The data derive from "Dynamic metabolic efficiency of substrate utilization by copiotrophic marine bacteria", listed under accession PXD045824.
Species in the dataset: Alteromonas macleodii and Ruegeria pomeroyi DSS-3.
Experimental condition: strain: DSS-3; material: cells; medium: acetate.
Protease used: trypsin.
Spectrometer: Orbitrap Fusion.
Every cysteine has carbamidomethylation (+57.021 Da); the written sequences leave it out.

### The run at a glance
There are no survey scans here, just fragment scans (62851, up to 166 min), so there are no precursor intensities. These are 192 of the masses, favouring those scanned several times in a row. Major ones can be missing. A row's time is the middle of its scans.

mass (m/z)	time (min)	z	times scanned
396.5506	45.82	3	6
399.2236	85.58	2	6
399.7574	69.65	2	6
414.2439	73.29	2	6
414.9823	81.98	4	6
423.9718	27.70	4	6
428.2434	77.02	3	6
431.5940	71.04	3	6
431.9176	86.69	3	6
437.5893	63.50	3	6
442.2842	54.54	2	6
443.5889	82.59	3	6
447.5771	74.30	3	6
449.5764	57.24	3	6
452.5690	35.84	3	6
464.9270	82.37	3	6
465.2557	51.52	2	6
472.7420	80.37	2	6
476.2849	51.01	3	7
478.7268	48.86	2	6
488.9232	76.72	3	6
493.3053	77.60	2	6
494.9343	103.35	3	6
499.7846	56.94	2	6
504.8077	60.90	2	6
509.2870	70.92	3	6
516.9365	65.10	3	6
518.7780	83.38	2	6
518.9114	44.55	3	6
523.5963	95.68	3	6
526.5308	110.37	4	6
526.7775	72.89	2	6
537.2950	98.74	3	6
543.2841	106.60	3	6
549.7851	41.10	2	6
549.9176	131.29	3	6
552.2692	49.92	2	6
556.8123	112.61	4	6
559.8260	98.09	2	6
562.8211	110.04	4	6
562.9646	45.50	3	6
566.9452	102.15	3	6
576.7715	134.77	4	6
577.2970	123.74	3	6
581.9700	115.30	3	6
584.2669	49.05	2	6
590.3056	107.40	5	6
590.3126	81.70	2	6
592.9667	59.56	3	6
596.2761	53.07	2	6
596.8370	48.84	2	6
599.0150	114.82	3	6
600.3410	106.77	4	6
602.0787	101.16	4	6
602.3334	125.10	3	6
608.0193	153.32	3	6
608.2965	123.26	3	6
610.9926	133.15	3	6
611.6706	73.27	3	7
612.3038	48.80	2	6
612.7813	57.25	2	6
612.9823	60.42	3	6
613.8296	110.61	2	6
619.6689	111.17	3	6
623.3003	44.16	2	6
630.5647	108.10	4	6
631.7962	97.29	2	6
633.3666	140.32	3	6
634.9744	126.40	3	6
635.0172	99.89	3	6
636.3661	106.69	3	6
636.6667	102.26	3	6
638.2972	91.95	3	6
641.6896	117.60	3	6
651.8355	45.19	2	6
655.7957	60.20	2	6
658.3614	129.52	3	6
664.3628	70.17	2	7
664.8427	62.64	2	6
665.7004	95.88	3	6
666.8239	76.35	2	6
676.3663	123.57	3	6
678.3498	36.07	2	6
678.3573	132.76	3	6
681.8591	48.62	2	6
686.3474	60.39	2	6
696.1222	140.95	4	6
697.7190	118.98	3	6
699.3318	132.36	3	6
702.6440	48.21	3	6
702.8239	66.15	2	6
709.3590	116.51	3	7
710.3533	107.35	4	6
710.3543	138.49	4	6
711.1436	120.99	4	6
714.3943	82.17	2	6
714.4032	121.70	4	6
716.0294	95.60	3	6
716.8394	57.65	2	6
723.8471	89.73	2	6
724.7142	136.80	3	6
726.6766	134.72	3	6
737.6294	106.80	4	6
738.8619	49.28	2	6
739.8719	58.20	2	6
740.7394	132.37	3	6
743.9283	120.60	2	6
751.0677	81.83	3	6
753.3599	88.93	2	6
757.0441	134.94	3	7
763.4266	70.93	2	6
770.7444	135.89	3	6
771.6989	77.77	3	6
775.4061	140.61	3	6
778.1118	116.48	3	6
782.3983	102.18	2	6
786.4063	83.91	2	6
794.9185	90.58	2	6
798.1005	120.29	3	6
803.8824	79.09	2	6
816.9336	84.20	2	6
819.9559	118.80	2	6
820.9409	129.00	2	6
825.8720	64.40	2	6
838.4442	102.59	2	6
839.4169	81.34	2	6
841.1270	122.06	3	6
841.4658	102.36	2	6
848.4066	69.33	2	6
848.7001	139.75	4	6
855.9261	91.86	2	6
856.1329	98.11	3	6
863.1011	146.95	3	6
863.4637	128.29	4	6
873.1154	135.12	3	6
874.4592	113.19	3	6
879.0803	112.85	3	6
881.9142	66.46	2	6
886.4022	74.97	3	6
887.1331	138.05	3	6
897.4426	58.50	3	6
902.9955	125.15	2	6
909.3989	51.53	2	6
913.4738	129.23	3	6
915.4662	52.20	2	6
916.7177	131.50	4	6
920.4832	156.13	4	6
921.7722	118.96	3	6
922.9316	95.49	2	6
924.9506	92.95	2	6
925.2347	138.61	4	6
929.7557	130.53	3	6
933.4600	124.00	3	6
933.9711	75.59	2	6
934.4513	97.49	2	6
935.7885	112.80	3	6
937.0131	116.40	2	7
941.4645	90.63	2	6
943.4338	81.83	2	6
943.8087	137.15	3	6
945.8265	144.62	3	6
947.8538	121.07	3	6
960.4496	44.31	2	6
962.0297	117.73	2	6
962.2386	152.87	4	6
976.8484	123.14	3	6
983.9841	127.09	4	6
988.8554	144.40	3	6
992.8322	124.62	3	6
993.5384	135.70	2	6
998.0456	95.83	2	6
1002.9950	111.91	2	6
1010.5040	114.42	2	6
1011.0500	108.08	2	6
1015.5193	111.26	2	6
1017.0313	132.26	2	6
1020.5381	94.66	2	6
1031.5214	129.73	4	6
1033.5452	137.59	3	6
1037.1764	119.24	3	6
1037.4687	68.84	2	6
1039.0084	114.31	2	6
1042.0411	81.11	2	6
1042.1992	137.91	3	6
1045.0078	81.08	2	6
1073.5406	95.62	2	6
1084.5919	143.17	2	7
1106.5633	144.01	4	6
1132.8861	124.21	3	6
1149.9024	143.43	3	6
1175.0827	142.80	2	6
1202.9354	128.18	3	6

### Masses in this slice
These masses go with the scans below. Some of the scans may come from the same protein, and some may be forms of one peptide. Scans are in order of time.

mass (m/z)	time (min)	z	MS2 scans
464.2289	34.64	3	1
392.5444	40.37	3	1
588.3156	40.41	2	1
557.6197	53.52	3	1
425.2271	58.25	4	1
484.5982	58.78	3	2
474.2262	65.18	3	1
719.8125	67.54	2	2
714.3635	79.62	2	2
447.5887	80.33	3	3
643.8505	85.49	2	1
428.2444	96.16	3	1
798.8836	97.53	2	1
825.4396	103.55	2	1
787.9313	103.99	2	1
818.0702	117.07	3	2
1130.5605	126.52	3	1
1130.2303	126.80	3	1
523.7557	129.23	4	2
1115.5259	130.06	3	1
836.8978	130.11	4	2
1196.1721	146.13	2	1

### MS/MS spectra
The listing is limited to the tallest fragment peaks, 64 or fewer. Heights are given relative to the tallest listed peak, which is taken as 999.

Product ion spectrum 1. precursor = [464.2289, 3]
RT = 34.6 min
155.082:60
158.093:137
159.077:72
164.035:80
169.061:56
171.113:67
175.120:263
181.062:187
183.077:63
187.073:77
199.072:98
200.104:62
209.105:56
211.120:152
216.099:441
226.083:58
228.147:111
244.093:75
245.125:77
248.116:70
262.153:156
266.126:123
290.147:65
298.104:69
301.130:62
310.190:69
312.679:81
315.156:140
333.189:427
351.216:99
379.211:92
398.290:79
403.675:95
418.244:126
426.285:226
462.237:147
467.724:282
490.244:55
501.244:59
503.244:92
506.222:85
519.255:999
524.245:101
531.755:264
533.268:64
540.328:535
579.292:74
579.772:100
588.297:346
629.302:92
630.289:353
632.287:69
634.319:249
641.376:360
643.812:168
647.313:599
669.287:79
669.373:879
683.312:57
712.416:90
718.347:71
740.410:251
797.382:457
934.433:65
Top candidate: SQLGAHYTDRDK
Probability correct: 0.99
Protein: site-specific DNA-methyltransferase (adenine-specific) (SPO1926, Q5LS45)
Labelled peaks: b2-17 (199.07); b2 (216.10); internal-GAH (266.13); internal-LGAH (379.21); y3 (418.24); y7^2+ (467.72); y8^2+ (503.24); y9^2+ (531.76); y4 (533.27); y10-18^2+ (579.29); y10^2+ (588.30); y5 (634.32); y11-17^2+ (643.81); y6 (797.38)
Another precursor seems to contribute: ARVVNEAQGEASR (3+), giving y1 (175.12); b2 (228.15); y2 (262.15); y3 (333.19); b4 (426.29); y4 (462.24); y5 (519.26); b5 (540.33); y6 (647.31); b6 (669.37); y7 (718.35); b7 (740.41)

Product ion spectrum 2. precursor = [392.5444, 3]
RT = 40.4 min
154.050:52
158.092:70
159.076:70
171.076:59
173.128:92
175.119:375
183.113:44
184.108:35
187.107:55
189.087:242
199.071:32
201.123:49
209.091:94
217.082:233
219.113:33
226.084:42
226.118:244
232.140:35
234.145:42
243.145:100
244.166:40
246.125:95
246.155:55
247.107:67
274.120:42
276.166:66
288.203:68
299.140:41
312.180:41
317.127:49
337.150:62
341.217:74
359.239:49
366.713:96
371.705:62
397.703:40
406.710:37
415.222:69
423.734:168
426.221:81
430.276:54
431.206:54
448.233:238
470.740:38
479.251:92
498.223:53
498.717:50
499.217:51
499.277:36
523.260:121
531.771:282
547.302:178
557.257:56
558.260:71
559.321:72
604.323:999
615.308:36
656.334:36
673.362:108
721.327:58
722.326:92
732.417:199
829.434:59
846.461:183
Top candidate: ISENKGVCIR
Probability correct: 0.99
Protein: site-specific DNA-methyltransferase (adenine-specific) (SPO1926, Q5LS45)
Labelled peaks: y1-17 (158.09); a2 (173.13); y1 (175.12); b2-18 (183.11); internal-SE-28 (189.09); internal-SE-18 (199.07); b2 (201.12); internal-SE (217.08); internal-NK (243.15); internal-CI-28 (246.13); internal-CI (274.12); y2 (288.20); internal-GVC (317.13); y6^2+ (366.71); y7-17^2+ (415.22); y7^2+ (423.73); y3-17 (431.21); y3 (448.23); y8-18^2+ (479.25); y9-17^2+ (523.26); y9^2+ (531.77); y4 (547.30); y5 (604.32); y6 (732.42); y7-17 (829.43); y7 (846.46)

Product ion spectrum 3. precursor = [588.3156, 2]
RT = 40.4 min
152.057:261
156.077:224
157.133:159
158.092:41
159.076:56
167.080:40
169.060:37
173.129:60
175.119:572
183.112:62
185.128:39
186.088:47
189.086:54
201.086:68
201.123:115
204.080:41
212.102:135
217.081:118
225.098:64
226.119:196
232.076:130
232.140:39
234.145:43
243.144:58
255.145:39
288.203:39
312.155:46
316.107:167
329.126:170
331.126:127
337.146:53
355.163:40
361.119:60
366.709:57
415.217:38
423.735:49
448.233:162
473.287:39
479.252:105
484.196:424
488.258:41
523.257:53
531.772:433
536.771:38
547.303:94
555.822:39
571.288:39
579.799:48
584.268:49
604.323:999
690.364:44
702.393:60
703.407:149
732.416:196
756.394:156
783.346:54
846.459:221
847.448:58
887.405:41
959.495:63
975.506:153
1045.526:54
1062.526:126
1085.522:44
The same neutral mass as scan 2, at another charge and at about the same time. The peaks in common include scan 2's y3, y4, y5, y6, y6^2+, y7, y7^2+ and y9^2+.
Top candidate: ISENKGVCIR
Probability correct: 0.99
Protein: site-specific DNA-methyltransferase (adenine-specific) (SPO1926, Q5LS45)
Labelled peaks: y1-17 (158.09); a2 (173.13); y1 (175.12); b2-18 (183.11); internal-SE-28 (189.09); b2 (201.12); internal-SE (217.08); internal-NK (243.14); y2 (288.20); b3-18 (312.16); internal-SEN (331.13); y6^2+ (366.71); y7-17^2+ (415.22); y7^2+ (423.74); y3 (448.23); y8-18^2+ (479.25); y8^2+ (488.26); y9-17^2+ (523.26); y9^2+ (531.77); y4 (547.30); prec-17^2+ (579.80); y5 (604.32); y6 (732.42); y7 (846.46); y8 (975.51); y9 (1062.53)

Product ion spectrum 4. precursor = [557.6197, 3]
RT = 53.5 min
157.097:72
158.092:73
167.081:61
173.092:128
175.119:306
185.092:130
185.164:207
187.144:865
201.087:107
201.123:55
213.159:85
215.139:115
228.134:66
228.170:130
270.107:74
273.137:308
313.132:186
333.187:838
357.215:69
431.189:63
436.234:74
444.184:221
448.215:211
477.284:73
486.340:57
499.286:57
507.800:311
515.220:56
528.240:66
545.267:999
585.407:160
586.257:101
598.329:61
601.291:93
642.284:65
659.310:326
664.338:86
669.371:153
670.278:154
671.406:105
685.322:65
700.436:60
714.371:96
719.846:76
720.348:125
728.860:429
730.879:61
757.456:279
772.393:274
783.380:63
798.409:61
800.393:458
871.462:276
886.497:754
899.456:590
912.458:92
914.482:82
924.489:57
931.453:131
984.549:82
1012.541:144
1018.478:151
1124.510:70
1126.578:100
Top candidate: TIENRDAVLNPDGTR
Probability correct: 0.99
Protein: site-specific DNA-methyltransferase (adenine-specific) (SPO1926, Q5LS45)
Labelled peaks: y1-17 (158.09); y1 (175.12); internal-VL-28 (185.16); a2 (187.14); internal-VL (213.16); b2 (215.14); internal-LN (228.13); internal-PDG (270.11); y5^2+ (273.14); y3 (333.19); y4-17 (431.19); y8^2+ (436.23); y4 (448.22); internal-ENRD (515.22); y5-17 (528.24); y5 (545.27); y6-17 (642.28); y6 (659.31); y12^2+ (664.34); y13-17^2+ (720.35); y13^2+ (728.86); y7 (772.39); b7 (800.39); y8 (871.46); b8 (899.46); y9-18 (924.49); a9 (984.55); b9 (1012.54); b10 (1126.58)
Another precursor seems to contribute: VKEGDVVVIR (2+), giving b2 (228.17); b3 (357.22); y4 (486.34); y5 (585.41); y6 (700.44); y7 (757.46); y8 (886.50)

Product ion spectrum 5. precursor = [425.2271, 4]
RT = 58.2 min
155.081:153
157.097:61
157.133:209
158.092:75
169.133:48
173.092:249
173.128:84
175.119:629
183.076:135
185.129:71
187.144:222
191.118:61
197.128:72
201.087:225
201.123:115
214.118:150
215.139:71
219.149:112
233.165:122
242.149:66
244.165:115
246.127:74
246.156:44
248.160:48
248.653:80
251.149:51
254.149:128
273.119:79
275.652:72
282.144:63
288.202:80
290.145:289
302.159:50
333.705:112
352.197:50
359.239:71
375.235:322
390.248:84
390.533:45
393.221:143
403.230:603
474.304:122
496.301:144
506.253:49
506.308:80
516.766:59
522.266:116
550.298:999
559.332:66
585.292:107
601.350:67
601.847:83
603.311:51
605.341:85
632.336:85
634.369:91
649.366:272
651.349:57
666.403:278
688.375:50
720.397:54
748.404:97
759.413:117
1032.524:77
Top candidate: ALDKAEALHQAFLDR
Probability correct: 0.90
Protein: site-specific DNA-methyltransferase (adenine-specific) (SPO1926, Q5LS45)
Labelled peaks: a2 (157.13); y1-17 (158.09); y1 (175.12); b2 (185.13); y2-17 (273.12); y4^2+ (275.65); b3-18 (282.14); y2 (290.15); y3 (403.23); y4 (550.30)
Another precursor seems to contribute: TTLTLHCIAEQQKR (4+), giving y4 (559.33); y5 (688.38); y6 (759.41); y8 (1032.52)

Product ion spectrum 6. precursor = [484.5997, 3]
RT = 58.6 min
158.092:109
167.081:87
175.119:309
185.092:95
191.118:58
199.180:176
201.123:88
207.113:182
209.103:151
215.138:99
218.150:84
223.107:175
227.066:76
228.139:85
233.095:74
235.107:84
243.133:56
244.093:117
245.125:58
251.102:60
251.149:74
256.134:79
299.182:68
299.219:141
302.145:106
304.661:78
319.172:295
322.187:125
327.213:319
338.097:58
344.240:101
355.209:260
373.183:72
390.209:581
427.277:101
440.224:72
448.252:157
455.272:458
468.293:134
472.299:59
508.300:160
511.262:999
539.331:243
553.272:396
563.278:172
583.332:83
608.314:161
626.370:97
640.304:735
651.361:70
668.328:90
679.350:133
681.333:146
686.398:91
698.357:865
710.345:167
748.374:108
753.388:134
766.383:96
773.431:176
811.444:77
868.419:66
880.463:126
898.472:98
Top candidate: AARPDPASFAIHAK
Probability correct: 0.90
Protein: site-specific DNA-methyltransferase (adenine-specific) (SPO1926, Q5LS45)
Labelled peaks: y2-17 (201.12); y2 (218.15); b5^2+ (256.13); b3 (299.18); b6^2+ (304.66); internal-AIH (322.19); y3 (355.21); internal-ARPD (440.22); y4 (468.29); b5 (511.26); y5 (539.33); b6 (608.31); a7 (651.36); b7 (679.35); y6 (686.40); b8-18 (748.37); b8 (766.38); y7 (773.43)
Another precursor seems to contribute: RGIQQDLSYAGSR (3+), giving y1 (175.12); y3 (319.17); b3 (327.21); y4 (390.21); b4 (455.27); y5 (553.27); b5 (583.33); y6 (640.30); b6 (698.36); y7 (753.39); b7 (811.44); y8 (868.42); b8 (898.47)

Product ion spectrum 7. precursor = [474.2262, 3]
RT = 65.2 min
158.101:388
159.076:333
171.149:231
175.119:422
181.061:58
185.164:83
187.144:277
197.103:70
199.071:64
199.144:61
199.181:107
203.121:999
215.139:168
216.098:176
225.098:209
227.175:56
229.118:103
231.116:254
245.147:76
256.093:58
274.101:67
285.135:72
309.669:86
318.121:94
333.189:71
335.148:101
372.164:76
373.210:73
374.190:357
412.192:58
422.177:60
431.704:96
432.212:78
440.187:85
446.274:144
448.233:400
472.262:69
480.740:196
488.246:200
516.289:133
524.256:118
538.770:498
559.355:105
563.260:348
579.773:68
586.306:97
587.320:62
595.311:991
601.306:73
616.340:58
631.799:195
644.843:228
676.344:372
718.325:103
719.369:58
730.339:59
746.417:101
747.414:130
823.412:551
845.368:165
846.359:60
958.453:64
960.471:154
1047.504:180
Top candidate: SASQSHFIDLCR
Probability correct: 0.99
Protein: site-specific DNA-methyltransferase (adenine-specific) (SPO1926, Q5LS45)
Labelled peaks: b2 (159.08); y1 (175.12); y2-17 (318.12); y2 (335.15); internal-SHF (372.16); internal-SQSH (440.19); y3 (448.23); y7^2+ (480.74); y8^2+ (524.26); y4 (563.26); y9-17^2+ (579.77); y10^2+ (631.80); y5 (676.34); y6 (823.41); y7 (960.47); y8 (1047.50)

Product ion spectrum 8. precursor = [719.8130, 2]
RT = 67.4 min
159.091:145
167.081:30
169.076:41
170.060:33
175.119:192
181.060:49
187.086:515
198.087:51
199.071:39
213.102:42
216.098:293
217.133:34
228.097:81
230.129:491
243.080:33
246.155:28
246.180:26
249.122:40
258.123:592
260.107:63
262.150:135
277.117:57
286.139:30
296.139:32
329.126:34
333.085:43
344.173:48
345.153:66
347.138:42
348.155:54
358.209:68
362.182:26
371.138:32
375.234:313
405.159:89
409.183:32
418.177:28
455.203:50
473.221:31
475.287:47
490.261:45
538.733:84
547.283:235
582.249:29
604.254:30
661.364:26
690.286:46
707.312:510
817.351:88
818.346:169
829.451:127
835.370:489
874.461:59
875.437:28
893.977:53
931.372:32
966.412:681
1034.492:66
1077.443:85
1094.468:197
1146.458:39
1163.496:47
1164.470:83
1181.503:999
Top candidate: AWSQMQCGDLSR
Probability correct: 0.99
Protein: site-specific DNA-methyltransferase (adenine-specific) (SPO1926, Q5LS45)
Labelled peaks: immonium W (159.09); y1 (175.12); internal-SQ-18 (198.09); internal-SQ (216.10); a2 (230.13); b2 (258.12); internal-QM (260.11); y2 (262.15); internal-GDL (286.14); internal-SQM-18 (329.13); internal-CGD (333.09); b3 (345.15); internal-SQM (347.14); y3-17 (358.21); y3 (375.23); y7-18^2+ (409.18); b4-18 (455.20); y4 (490.26); y9-18^2+ (538.73); y5 (547.28); y10-18^2+ (582.25); b5 (604.25); y6-17 (690.29); y6 (707.31); y7-17 (818.35); y7 (835.37); y8 (966.41); y9-17 (1077.44); y9 (1094.47); y10-18 (1163.50); y10-17 (1164.47); y10 (1181.50)
Another precursor seems to contribute: CPFCGNIDTQVK (2+), giving y2 (246.18); b3 (405.16); y4 (475.29); y8 (874.46); y9 (1034.49)

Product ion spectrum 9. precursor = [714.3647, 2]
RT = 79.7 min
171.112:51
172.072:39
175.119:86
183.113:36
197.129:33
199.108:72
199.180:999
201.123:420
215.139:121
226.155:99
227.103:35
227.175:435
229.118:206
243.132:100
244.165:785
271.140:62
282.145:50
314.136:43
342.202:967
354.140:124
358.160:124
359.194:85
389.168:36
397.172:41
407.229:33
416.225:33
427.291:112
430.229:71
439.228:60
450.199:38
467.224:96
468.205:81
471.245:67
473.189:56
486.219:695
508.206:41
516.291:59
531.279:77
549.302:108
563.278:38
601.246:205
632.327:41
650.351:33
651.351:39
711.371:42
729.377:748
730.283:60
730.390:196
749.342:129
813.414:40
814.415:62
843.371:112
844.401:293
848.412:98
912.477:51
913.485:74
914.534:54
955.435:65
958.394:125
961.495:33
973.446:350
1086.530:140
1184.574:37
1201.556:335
Top candidate: LLDIEDPTTADPK
Probability correct: 0.99
Protein: site-specific DNA-methyltransferase (adenine-specific) (SPO1926, Q5LS45)
Labelled peaks: internal-PT-28 (171.11); internal-PT (199.11); a2 (199.18); internal-LD-28 (201.12); internal-IE-28 (215.14); y2-18 (226.16); b2 (227.18); internal-LD (229.12); internal-IE (243.13); y2 (244.17); internal-DPT (314.14); b3 (342.20); internal-DIE (358.16); y3 (359.19); internal-TTAD (389.17); y4 (430.23); internal-LDIE (471.25); internal-DIED (473.19); internal-PTTAD (486.22); y5 (531.28); y6 (632.33); y7-18 (711.37); y7 (729.38); y8 (844.40); y9-18 (955.44); y9 (973.45); y10 (1086.53); b11 (1184.57); y11 (1201.56)

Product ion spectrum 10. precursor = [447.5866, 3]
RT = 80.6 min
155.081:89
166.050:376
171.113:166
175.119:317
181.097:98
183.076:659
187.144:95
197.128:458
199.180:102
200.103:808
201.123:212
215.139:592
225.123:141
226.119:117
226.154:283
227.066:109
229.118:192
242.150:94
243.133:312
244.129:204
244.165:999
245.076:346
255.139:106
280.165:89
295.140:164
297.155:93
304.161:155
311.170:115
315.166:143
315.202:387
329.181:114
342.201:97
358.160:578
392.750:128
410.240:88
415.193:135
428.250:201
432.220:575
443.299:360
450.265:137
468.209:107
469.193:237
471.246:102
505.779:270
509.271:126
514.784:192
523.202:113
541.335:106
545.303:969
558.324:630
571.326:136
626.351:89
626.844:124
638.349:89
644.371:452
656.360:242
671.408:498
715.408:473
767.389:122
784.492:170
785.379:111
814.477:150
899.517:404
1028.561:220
Top candidate: AQIEDLIDKAPK
Probability correct: 0.99
Protein: site-specific DNA-methyltransferase (adenine-specific) (SPO1926, Q5LS45)
Labelled peaks: b2-17 (183.08); b2 (200.10); y2-18 (226.15); y2 (244.17); internal-DKA (315.17); y3 (315.20); internal-DLI (342.20); internal-IED (358.16); y7^2+ (392.75); internal-IDKA (428.25); y4 (443.30); y8^2+ (450.27); internal-IEDL (471.25); y9-18^2+ (505.78); y9^2+ (514.78); y5 (558.32); y10^2+ (571.33); y11-18^2+ (626.35); y11-17^2+ (626.84); y6 (671.41); y7 (784.49); y8 (899.52); y9 (1028.56)
Another precursor seems to contribute: LTNPTVAVLQER (3+), giving y1 (175.12); b2 (215.14); y2 (304.16); b3 (329.18); y3 (432.22); y4 (545.30); y5 (644.37); y6 (715.41); y7 (814.48)

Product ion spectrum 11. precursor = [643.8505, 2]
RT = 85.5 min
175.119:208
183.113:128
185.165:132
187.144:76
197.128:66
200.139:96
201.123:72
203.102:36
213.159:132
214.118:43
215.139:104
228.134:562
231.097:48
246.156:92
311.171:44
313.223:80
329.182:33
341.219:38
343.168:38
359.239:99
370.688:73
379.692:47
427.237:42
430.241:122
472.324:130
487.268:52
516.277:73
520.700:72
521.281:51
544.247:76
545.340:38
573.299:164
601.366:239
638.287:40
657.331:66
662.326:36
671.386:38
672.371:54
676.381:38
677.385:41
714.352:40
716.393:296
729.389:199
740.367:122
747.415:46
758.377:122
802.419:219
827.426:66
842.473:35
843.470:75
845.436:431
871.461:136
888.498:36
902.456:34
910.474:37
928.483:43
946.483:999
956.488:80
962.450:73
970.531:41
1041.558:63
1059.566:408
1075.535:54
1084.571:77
Top candidate: AGVLTEDEILAR
Probability correct: 0.99
Protein: site-specific DNA-methyltransferase (adenine-specific) (SPO1926, Q5LS45)
Labelled peaks: y1 (175.12); internal-VL-28 (185.17); internal-LT-28 (187.14); internal-LT-18 (197.13); a3 (200.14); internal-TE-28 (203.10); internal-VL (213.16); internal-LT (215.14); b3 (228.13); internal-TE (231.10); y2 (246.16); a4 (313.22); b4 (341.22); y3 (359.24); y4 (472.32); y9-18^2+ (521.28); y5 (601.37); y6 (716.39); y7-18 (827.43); y7 (845.44); y8 (946.48); y9 (1059.57)
Another precursor seems to contribute: RADGSGITLVNIGVGPSNAK (3+), giving y5 (516.28); b6 (544.25); y6 (573.30); b7 (657.33); y7 (672.37); y8 (729.39); b8 (758.38); y9 (842.47); b9 (871.46); b10 (970.53); b11 (1084.57)

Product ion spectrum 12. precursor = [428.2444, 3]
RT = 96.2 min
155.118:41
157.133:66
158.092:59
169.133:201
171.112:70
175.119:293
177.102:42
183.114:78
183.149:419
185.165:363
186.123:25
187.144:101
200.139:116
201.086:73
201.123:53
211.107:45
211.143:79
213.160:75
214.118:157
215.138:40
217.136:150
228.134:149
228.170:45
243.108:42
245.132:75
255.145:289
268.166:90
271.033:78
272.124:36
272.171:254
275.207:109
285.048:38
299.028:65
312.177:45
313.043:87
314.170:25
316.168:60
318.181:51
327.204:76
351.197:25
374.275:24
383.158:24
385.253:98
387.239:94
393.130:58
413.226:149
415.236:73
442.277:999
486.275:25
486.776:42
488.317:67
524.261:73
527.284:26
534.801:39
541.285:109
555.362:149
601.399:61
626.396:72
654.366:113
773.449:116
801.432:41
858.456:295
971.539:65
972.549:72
Top candidate: VNLEAEALGLPR isolated at M+1
Probability correct: 0.99
Protein: site-specific DNA-methyltransferase (adenine-specific) (SPO1926, Q5LS45)
Labelled peaks: y1-17 (158.09); y1 (175.12); a2 (186.12); b2 (214.12); y2-17 (255.15); internal-GLP (268.17); internal-AEA (272.12); y2 (272.17); internal-LEA (314.17); b3 (327.20); y3 (385.25); y4 (442.28); b5 (527.28); y10^2+ (534.80); y5 (555.36); y6 (626.40)

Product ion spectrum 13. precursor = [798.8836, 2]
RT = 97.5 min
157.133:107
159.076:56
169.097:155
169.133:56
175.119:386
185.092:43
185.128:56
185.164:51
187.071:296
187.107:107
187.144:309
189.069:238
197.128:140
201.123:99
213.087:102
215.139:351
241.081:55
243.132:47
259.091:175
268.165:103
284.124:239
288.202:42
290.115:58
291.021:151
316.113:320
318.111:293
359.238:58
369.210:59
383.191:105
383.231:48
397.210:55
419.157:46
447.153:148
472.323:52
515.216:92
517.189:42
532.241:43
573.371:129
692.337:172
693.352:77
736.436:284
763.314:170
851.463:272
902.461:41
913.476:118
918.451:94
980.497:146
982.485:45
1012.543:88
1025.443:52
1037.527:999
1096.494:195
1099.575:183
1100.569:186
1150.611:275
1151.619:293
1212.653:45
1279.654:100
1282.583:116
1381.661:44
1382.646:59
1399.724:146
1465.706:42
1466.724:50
Top candidate: MGEELGEDYTIALR
Probability correct: 0.99
Protein: site-specific DNA-methyltransferase (adenine-specific) (SPO1926, Q5LS45)
Labelled peaks: y1 (175.12); b2 (189.07); y2 (288.20); a3 (290.12); internal-GEE (316.11); b3 (318.11); y3 (359.24); a4 (419.16); b4 (447.15); y4 (472.32); y5 (573.37); y6 (736.44); y7 (851.46); y8 (980.50); y9 (1037.53); y10 (1150.61); y10 iso1 (1151.62); y11 (1279.65); y13 (1465.71)

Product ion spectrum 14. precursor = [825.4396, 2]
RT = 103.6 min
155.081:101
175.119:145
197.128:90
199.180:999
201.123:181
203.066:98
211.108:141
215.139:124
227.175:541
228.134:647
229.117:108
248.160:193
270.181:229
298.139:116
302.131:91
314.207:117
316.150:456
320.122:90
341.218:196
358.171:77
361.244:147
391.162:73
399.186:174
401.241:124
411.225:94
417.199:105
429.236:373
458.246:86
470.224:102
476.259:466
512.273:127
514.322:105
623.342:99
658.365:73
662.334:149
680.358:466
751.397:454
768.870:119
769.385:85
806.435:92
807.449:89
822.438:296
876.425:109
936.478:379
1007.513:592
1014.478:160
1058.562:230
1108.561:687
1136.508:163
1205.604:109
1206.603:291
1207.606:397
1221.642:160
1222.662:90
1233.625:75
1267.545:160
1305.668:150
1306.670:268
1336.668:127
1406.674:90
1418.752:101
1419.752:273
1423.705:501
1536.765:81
Top candidate: ILSDLTANAAGFDLTK
Probability correct: 0.99
Protein: site-specific DNA-methyltransferase (adenine-specific) (SPO1926, Q5LS45)
Labelled peaks: internal-LT-18 (197.13); a2 (199.18); internal-LS (201.12); internal-SD (203.07); internal-LT (215.14); b2 (227.18); internal-DL (229.12); y2 (248.16); internal-LSD-18 (298.14); b3 (314.21); internal-LSD (316.15); internal-GFD (320.12); internal-TANA (358.17); y3 (361.24); internal-AGFD (391.16); a4 (401.24); b4-18 (411.23); internal-SDLT (417.20); b4 (429.24); y5 (623.34); y6 (680.36); y7 (751.40); y8 (822.44); y9 (936.48); y10 (1007.51); y11 (1108.56); y12 (1221.64); y13 (1336.67); y14-17 (1406.67); y14 (1423.71)

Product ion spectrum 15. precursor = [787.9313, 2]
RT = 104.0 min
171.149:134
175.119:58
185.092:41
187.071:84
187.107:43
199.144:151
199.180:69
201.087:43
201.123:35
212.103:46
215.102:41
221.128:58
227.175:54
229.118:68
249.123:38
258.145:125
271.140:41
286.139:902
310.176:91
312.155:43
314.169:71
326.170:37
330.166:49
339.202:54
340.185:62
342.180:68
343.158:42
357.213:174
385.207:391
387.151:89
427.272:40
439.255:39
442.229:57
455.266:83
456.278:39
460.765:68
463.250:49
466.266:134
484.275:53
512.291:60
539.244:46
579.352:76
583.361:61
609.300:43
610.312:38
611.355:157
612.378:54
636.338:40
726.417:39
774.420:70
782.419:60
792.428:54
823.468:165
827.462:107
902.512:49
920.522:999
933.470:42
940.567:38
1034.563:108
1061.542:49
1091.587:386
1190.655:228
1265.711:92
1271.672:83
Top candidate: ADVVVGNPPFLGVYK
Probability correct: 0.99
Protein: site-specific DNA-methyltransferase (adenine-specific) (SPO1926, Q5LS45)
Labelled peaks: internal-VV-28 (171.15); b2 (187.07); internal-DV-28 (187.11); internal-VV (199.14); internal-NP (212.10); internal-DV (215.10); a3 (258.15); internal-VGN (271.14); b3 (286.14); y2 (310.18); internal-DVV (314.17); internal-PPF (342.18); a4 (357.21); b4 (385.21); internal-PPFL (455.27); a5 (456.28); y8^2+ (460.77); y4 (466.27); b5 (484.28); y5 (579.35); internal-PPFLGV (611.36); y6 (726.42); y7 (823.47); y8 (920.52); y9 (1034.56); y10 (1091.59); y11 (1190.66)

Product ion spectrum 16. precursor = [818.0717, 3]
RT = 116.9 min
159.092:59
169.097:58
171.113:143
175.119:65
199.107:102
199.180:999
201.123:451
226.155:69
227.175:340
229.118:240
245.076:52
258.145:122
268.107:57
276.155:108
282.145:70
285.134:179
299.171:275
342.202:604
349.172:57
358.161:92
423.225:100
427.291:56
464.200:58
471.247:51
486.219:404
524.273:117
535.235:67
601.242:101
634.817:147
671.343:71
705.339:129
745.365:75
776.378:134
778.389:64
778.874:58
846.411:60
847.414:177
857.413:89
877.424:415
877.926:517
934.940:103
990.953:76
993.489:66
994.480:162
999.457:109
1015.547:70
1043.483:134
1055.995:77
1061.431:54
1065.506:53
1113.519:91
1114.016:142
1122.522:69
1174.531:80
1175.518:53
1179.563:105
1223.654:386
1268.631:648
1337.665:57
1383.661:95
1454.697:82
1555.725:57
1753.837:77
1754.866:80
Relative to scan 9, this peptide measures about 1024.48 Da heavier. Shared peaks include that scan's b2 and b3. Shifted by that mass: scan 9's y2 to 1268.63 (y10 here), y3 to 1383.66 (y11 here), y4 to 1454.70 (y12 here), y5 to 1555.73 (y13 here), y7 to 1753.84 (y15 here).
Top candidate: LLDIEDPTTADPKGEWFTFEK
Probability correct: 0.99
Protein: site-specific DNA-methyltransferase (adenine-specific) (SPO1926, Q5LS45)
Labelled peaks: immonium W (159.09); internal-PT-28 (171.11); internal-PT (199.11); a2 (199.18); internal-LD-28 (201.12); internal-PK (226.16); b2 (227.18); internal-LD (229.12); internal-ED (245.08); y2-18 (258.15); y2 (276.16); b3 (342.20); internal-DIE (358.16); y3 (423.23); internal-LDIE (471.25); internal-PTTAD (486.22); y4 (524.27); y10^2+ (634.82); y5 (671.34); internal-PKGEWF (745.37); y6 (857.41); y15^2+ (877.42); y15^2+ iso1 (877.93); y16^2+ (934.94); y17-17^2+ (990.95); y17^2+ (999.46); y8 (1043.48); y18^2+ (1056.00); y19^2+ (1113.52); y19^2+ iso1 (1114.02); y10 (1268.63); y11 (1383.66); y12 (1454.70); y13 (1555.73); y15 (1753.84)

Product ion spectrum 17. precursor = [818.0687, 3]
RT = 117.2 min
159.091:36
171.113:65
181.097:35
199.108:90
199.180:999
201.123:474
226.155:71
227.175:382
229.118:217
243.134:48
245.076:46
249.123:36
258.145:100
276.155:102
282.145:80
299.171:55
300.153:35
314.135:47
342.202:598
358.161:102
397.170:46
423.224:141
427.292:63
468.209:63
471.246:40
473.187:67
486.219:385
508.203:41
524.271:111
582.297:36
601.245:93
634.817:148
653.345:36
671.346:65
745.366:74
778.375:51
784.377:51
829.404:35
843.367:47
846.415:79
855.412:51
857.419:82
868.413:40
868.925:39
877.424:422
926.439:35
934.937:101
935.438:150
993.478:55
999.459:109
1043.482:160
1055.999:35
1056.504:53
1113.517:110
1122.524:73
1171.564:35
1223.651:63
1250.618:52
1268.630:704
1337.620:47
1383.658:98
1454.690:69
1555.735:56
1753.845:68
Same precursor as scan 16 and at about the same time. The peaks in common include scan 16's y12, y13, y15, y15^2+, y16^2+, y17^2+, y18^2+ and y19^2+.
Top candidate: LLDIEDPTTADPKGEWFTFEK
Probability correct: 0.99
Protein: site-specific DNA-methyltransferase (adenine-specific) (SPO1926, Q5LS45)
Labelled peaks: immonium W (159.09); internal-PT-28 (171.11); internal-PT-18 (181.10); internal-PT (199.11); a2 (199.18); internal-PK (226.16); b2 (227.18); internal-LD (229.12); internal-IE (243.13); internal-ED (245.08); internal-FT (249.12); y2-18 (258.15); y2 (276.16); internal-PTT-18 (282.15); internal-PTT (300.15); internal-DPT (314.14); b3 (342.20); internal-DIE (358.16); y3 (423.22); internal-LDIE (471.25); internal-DIED (473.19); internal-PTTAD (486.22); y4 (524.27); y10^2+ (634.82); y5 (671.35); internal-PKGEWF (745.37); y13^2+ (778.38); y6 (857.42); y15-18^2+ (868.41); y15^2+ (877.42); y16^2+ (934.94); y16^2+ iso1 (935.44); y17^2+ (999.46); y8 (1043.48); y18^2+ (1056.00); y18^2+ iso1 (1056.50); y19^2+ (1113.52); y10-18 (1250.62); y10 (1268.63); y11 (1383.66); y12 (1454.69); y13 (1555.74); y15 (1753.85)
Another precursor seems to contribute: LSNGFNVLHPMGFDAFGMPAENAAMASGGHPK (4+), giving b2 (201.12); y6 (582.30); y8 (784.38); y9 (855.41); y14 (1337.62)

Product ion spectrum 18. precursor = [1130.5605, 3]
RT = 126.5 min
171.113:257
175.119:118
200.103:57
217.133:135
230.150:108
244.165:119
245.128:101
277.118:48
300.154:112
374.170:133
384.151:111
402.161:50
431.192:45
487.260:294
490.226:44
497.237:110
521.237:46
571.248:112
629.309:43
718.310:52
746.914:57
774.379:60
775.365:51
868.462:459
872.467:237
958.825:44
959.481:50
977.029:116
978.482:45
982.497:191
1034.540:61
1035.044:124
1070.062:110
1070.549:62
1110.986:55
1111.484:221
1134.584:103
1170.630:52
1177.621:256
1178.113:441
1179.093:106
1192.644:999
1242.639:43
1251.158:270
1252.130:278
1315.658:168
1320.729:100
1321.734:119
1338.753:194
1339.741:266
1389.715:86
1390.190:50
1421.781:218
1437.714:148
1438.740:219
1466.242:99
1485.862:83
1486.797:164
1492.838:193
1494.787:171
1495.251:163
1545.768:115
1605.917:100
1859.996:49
Top candidate: GIETGGPFEFSQADFEALATKPLNPNGLPNTR isolated at M+1
Probability correct: 0.85
Protein: site-specific DNA-methyltransferase (adenine-specific) (SPO1926, Q5LS45)
Labelled peaks: b2 (171.11); y1 (175.12); internal-QA (200.10); internal-PF-28 (217.13); internal-TK (230.15); internal-PF (245.13); internal-FE (277.12); b3 (300.15); internal-PFE (374.17); internal-SQAD (402.16); internal-GPFE (431.19); y4 (487.26); b6-18 (497.24); internal-PFEF (521.24); y14^2+ (746.91); y8 (868.46); y18^2+ (977.03); y9 (982.50); y19^2+ (1034.54); y19^2+ iso1 (1035.04); y20^2+ (1070.06); y22^2+ (1177.62); y22^2+ iso1 (1178.11); y11 (1192.64); y23-17^2+ (1242.64); y23^2+ (1251.16); b24-18^2+ (1252.13); y24^2+ (1315.66); y12 (1320.73); y12 iso1 (1321.73); y13 (1421.78); y26^2+ (1437.71); y27^2+ (1466.24); y14 (1492.84); y15 (1605.92)

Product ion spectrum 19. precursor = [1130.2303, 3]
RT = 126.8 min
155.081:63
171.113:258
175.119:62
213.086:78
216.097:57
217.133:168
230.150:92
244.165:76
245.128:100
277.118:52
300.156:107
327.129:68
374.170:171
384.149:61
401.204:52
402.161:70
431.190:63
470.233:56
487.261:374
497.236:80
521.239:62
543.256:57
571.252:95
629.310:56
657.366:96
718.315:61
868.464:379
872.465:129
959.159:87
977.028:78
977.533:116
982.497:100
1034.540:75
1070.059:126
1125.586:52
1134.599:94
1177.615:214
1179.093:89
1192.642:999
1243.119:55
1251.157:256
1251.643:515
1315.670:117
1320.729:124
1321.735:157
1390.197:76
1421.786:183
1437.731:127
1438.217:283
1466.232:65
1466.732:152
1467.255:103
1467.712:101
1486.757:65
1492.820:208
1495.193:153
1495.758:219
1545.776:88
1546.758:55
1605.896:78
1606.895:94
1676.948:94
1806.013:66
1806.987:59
Top candidate: GIETGGPFEFSQADFEALATKPLNPNGLPNTR
Probability correct: 0.99
Protein: site-specific DNA-methyltransferase (adenine-specific) (SPO1926, Q5LS45)
Labelled peaks: internal-GP (155.08); b2 (171.11); y1 (175.12); internal-SQ (216.10); internal-PF-28 (217.13); internal-TK (230.15); internal-PF (245.13); internal-FE (277.12); b3 (300.16); internal-PFE (374.17); b4 (401.20); internal-SQAD (402.16); internal-GPFE (431.19); y4-17 (470.23); y4 (487.26); b6-18 (497.24); internal-PFEF (521.24); y6 (657.37); y8 (868.46); y18^2+ (977.03); y18^2+ iso1 (977.53); y9 (982.50); y19^2+ (1034.54); y20^2+ (1070.06); y21-17^2+ (1125.59); y22^2+ (1177.62); y11 (1192.64); y23^2+ (1251.16); y24^2+ (1315.67); y12 (1320.73); y12 iso1 (1321.74); y13 (1421.79); y26^2+ (1437.73); y27^2+ (1466.23); y27^2+ iso1 (1466.73); y14 (1492.82); y15 (1605.90); y15 iso1 (1606.90); y16 (1676.95); y17 (1806.01)

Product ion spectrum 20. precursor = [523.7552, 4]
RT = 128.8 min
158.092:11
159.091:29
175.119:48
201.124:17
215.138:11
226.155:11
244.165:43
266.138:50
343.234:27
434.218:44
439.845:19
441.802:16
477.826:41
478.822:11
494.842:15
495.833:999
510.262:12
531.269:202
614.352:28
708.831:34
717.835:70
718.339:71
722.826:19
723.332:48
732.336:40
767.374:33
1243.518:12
Top candidate: unknown

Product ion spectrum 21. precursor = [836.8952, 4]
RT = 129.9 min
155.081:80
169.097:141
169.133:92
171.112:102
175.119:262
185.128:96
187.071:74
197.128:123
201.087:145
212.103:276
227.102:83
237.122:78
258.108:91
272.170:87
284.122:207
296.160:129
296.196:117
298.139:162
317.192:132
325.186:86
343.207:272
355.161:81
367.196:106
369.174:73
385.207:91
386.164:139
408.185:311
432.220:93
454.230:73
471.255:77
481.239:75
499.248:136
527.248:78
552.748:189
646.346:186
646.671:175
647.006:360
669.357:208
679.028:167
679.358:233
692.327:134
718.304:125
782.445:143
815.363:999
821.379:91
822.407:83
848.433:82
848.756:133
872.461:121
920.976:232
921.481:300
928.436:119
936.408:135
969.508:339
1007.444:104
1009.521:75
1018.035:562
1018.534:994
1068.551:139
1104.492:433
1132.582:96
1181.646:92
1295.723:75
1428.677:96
Top candidate: YTPSTTFETFPFPEGLTPNIPADEYADAPR
Probability correct: 0.90
Protein: site-specific DNA-methyltransferase (adenine-specific) (SPO1926, Q5LS45)
Labelled peaks: y1 (175.12); a2 (237.12); y2 (272.17); y3 (343.21); y10^2+ (552.75); y6 (692.33); y7 (821.38); y8 (936.41); y9 (1007.44); y10 (1104.49); y13 (1428.68)
Another precursor seems to contribute: AGEGAIAVLPAEGATPPPIGTEVIQELDWERR (4+), giving b3 (258.11); b5 (386.16); b6 (499.25); b8 (669.36)

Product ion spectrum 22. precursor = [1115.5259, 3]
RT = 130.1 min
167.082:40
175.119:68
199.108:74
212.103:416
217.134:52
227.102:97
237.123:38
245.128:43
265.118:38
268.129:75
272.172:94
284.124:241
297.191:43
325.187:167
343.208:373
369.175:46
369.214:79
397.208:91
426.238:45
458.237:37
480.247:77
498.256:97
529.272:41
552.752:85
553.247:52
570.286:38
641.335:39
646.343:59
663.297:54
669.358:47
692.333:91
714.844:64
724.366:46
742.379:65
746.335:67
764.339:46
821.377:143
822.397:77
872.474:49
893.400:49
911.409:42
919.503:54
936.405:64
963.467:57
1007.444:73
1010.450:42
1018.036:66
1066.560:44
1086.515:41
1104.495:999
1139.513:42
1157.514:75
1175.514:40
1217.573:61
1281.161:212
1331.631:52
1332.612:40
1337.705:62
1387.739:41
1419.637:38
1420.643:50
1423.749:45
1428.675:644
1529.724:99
Same neutral mass as scan 21, at another charge and at about the same time. Shared peaks include that scan's y3, y6, y7, y8, y9, y10, y10^2+ and y13.
Top candidate: YTPSTTFETFPFPEGLTPNIPADEYADAPR
Probability correct: 0.99
Protein: site-specific DNA-methyltransferase (adenine-specific) (SPO1926, Q5LS45)
Labelled peaks: y1 (175.12); internal-TP (199.11); internal-PN (212.10); internal-FP-28 (217.13); internal-PE (227.10); a2 (237.12); internal-FP (245.13); b2 (265.12); y2 (272.17); internal-PEG (284.12); internal-PNI (325.19); y3 (343.21); internal-GLTP (369.21); internal-PEGL (397.21); y4 (458.24); internal-PEGLT (498.26); y5 (529.27); y10^2+ (552.75); internal-PSTTFE (663.30); y6 (692.33); y13^2+ (714.84); y7 (821.38); y8 (936.41); y18^2+ (963.47); y9 (1007.44); b9-18 (1010.45); y10 (1104.50); b10-18 (1157.51); b10 (1175.51); y11 (1217.57); y12 (1331.63); b12 (1419.64); b12 iso1 (1420.64); y13 (1428.68); y14 (1529.72)

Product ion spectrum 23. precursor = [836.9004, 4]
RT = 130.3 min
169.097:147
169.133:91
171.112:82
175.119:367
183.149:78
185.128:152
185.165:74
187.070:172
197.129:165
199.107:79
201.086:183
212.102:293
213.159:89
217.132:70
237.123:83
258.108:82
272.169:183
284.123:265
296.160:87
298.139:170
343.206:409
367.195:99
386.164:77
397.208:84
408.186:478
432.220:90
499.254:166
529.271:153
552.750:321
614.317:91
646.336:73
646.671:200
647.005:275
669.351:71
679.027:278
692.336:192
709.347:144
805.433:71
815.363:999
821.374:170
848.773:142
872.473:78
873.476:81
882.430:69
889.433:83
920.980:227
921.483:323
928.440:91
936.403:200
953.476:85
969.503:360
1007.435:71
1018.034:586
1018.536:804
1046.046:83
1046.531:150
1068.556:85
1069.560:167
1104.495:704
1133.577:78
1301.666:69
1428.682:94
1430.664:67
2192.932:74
The same neutral mass as scan 22, at another charge and at about the same time. Recurring here: scan 22's y5, y6, y7, y8, y9, y10, y10^2+ and y13.
Top candidate: YTPSTTFETFPFPEGLTPNIPADEYADAPR
Probability correct: 0.90
Protein: site-specific DNA-methyltransferase (adenine-specific) (SPO1926, Q5LS45)
Labelled peaks: y1 (175.12); a2 (237.12); y2 (272.17); internal-PEG (284.12); y3 (343.21); internal-PEGL (397.21); y5 (529.27); y10^2+ (552.75); y6 (692.34); y7 (821.37); y8 (936.40); y9 (1007.44); y10 (1104.50); y13 (1428.68)
Another precursor seems to contribute: AGEGAIAVLPAEGATPPPIGTEVIQELDWERR (4+), giving b3 (258.11); b5 (386.16); b6 (499.25); y4 (646.34); b8 (669.35)

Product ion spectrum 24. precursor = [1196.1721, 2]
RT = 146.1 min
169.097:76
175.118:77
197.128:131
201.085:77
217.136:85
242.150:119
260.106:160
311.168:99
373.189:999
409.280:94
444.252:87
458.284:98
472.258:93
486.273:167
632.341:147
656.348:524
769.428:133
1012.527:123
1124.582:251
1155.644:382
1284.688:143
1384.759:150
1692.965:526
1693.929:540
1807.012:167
Top candidate: IMQIVNPVIVEPLLAEWAEVK
Probability correct: 0.90
Protein: site-specific DNA-methyltransferase (adenine-specific) (SPO1926, Q5LS45)
Labelled peaks: internal-PV (197.13); a2 (217.14); internal-QI (242.15); internal-MQ (260.11); b3 (373.19); internal-PVIV (409.28); a4 (458.28); internal-MQIV (472.26); b4 (486.27); y5 (632.34); y10 (1155.64); y11 (1284.69); y15 (1692.97); y16 (1807.01)

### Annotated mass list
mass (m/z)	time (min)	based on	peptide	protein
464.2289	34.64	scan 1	SQLGAHYTDRDK	site-specific DNA-methyltransferase (adenine-specific) (Q5LS45)
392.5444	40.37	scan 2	ISENKGVCIR	site-specific DNA-methyltransferase (adenine-specific) (Q5LS45)
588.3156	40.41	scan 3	ISENKGVCIR	site-specific DNA-methyltransferase (adenine-specific) (Q5LS45)
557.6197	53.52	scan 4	TIENRDAVLNPDGTR	site-specific DNA-methyltransferase (adenine-specific) (Q5LS45)
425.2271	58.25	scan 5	ALDKAEALHQAFLDR	site-specific DNA-methyltransferase (adenine-specific) (Q5LS45)
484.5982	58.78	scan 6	AARPDPASFAIHAK	site-specific DNA-methyltransferase (adenine-specific) (Q5LS45)
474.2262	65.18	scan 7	SASQSHFIDLCR	site-specific DNA-methyltransferase (adenine-specific) (Q5LS45)
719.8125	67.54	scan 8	AWSQMQCGDLSR	site-specific DNA-methyltransferase (adenine-specific) (Q5LS45)
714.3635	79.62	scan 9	LLDIEDPTTADPK	site-specific DNA-methyltransferase (adenine-specific) (Q5LS45)
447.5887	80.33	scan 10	AQIEDLIDKAPK	site-specific DNA-methyltransferase (adenine-specific) (Q5LS45)
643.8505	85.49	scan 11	AGVLTEDEILAR	site-specific DNA-methyltransferase (adenine-specific) (Q5LS45)
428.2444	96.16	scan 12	VNLEAEALGLPR isolated at M+1	site-specific DNA-methyltransferase (adenine-specific) (Q5LS45)
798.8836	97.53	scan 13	MGEELGEDYTIALR	site-specific DNA-methyltransferase (adenine-specific) (Q5LS45)
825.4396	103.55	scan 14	ILSDLTANAAGFDLTK	site-specific DNA-methyltransferase (adenine-specific) (Q5LS45)
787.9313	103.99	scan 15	ADVVVGNPPFLGVYK	site-specific DNA-methyltransferase (adenine-specific) (Q5LS45)
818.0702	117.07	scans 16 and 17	LLDIEDPTTADPKGEWFTFEK	site-specific DNA-methyltransferase (adenine-specific) (Q5LS45)
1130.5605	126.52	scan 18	GIETGGPFEFSQADFEALATKPLNPNGLPNTR isolated at M+1	site-specific DNA-methyltransferase (adenine-specific) (Q5LS45)
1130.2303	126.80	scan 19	GIETGGPFEFSQADFEALATKPLNPNGLPNTR	site-specific DNA-methyltransferase (adenine-specific) (Q5LS45)
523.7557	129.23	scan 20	no label	-
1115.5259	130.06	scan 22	YTPSTTFETFPFPEGLTPNIPADEYADAPR	site-specific DNA-methyltransferase (adenine-specific) (Q5LS45)
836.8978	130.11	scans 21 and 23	YTPSTTFETFPFPEGLTPNIPADEYADAPR	site-specific DNA-methyltransferase (adenine-specific) (Q5LS45)
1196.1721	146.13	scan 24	IMQIVNPVIVEPLLAEWAEVK	site-specific DNA-methyltransferase (adenine-specific) (Q5LS45)

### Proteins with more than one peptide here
- Scans 1, 2, 3, 4, 5, 6, 7, 8, 9, 10, 11, 12, 13, 14, 15, 16, 17, 18, 19, 21, 22, 23 and 24: 18 peptides of site-specific DNA-methyltransferase (adenine-specific) (SPO1926, Q5LS45). These scans cover residues 19-51, 214-227, 298-342, 360-374, 405-416, 469-483, 489-517, 537-548, 616-631, 635-676, 822-851 and 940-951 of its 965 residues.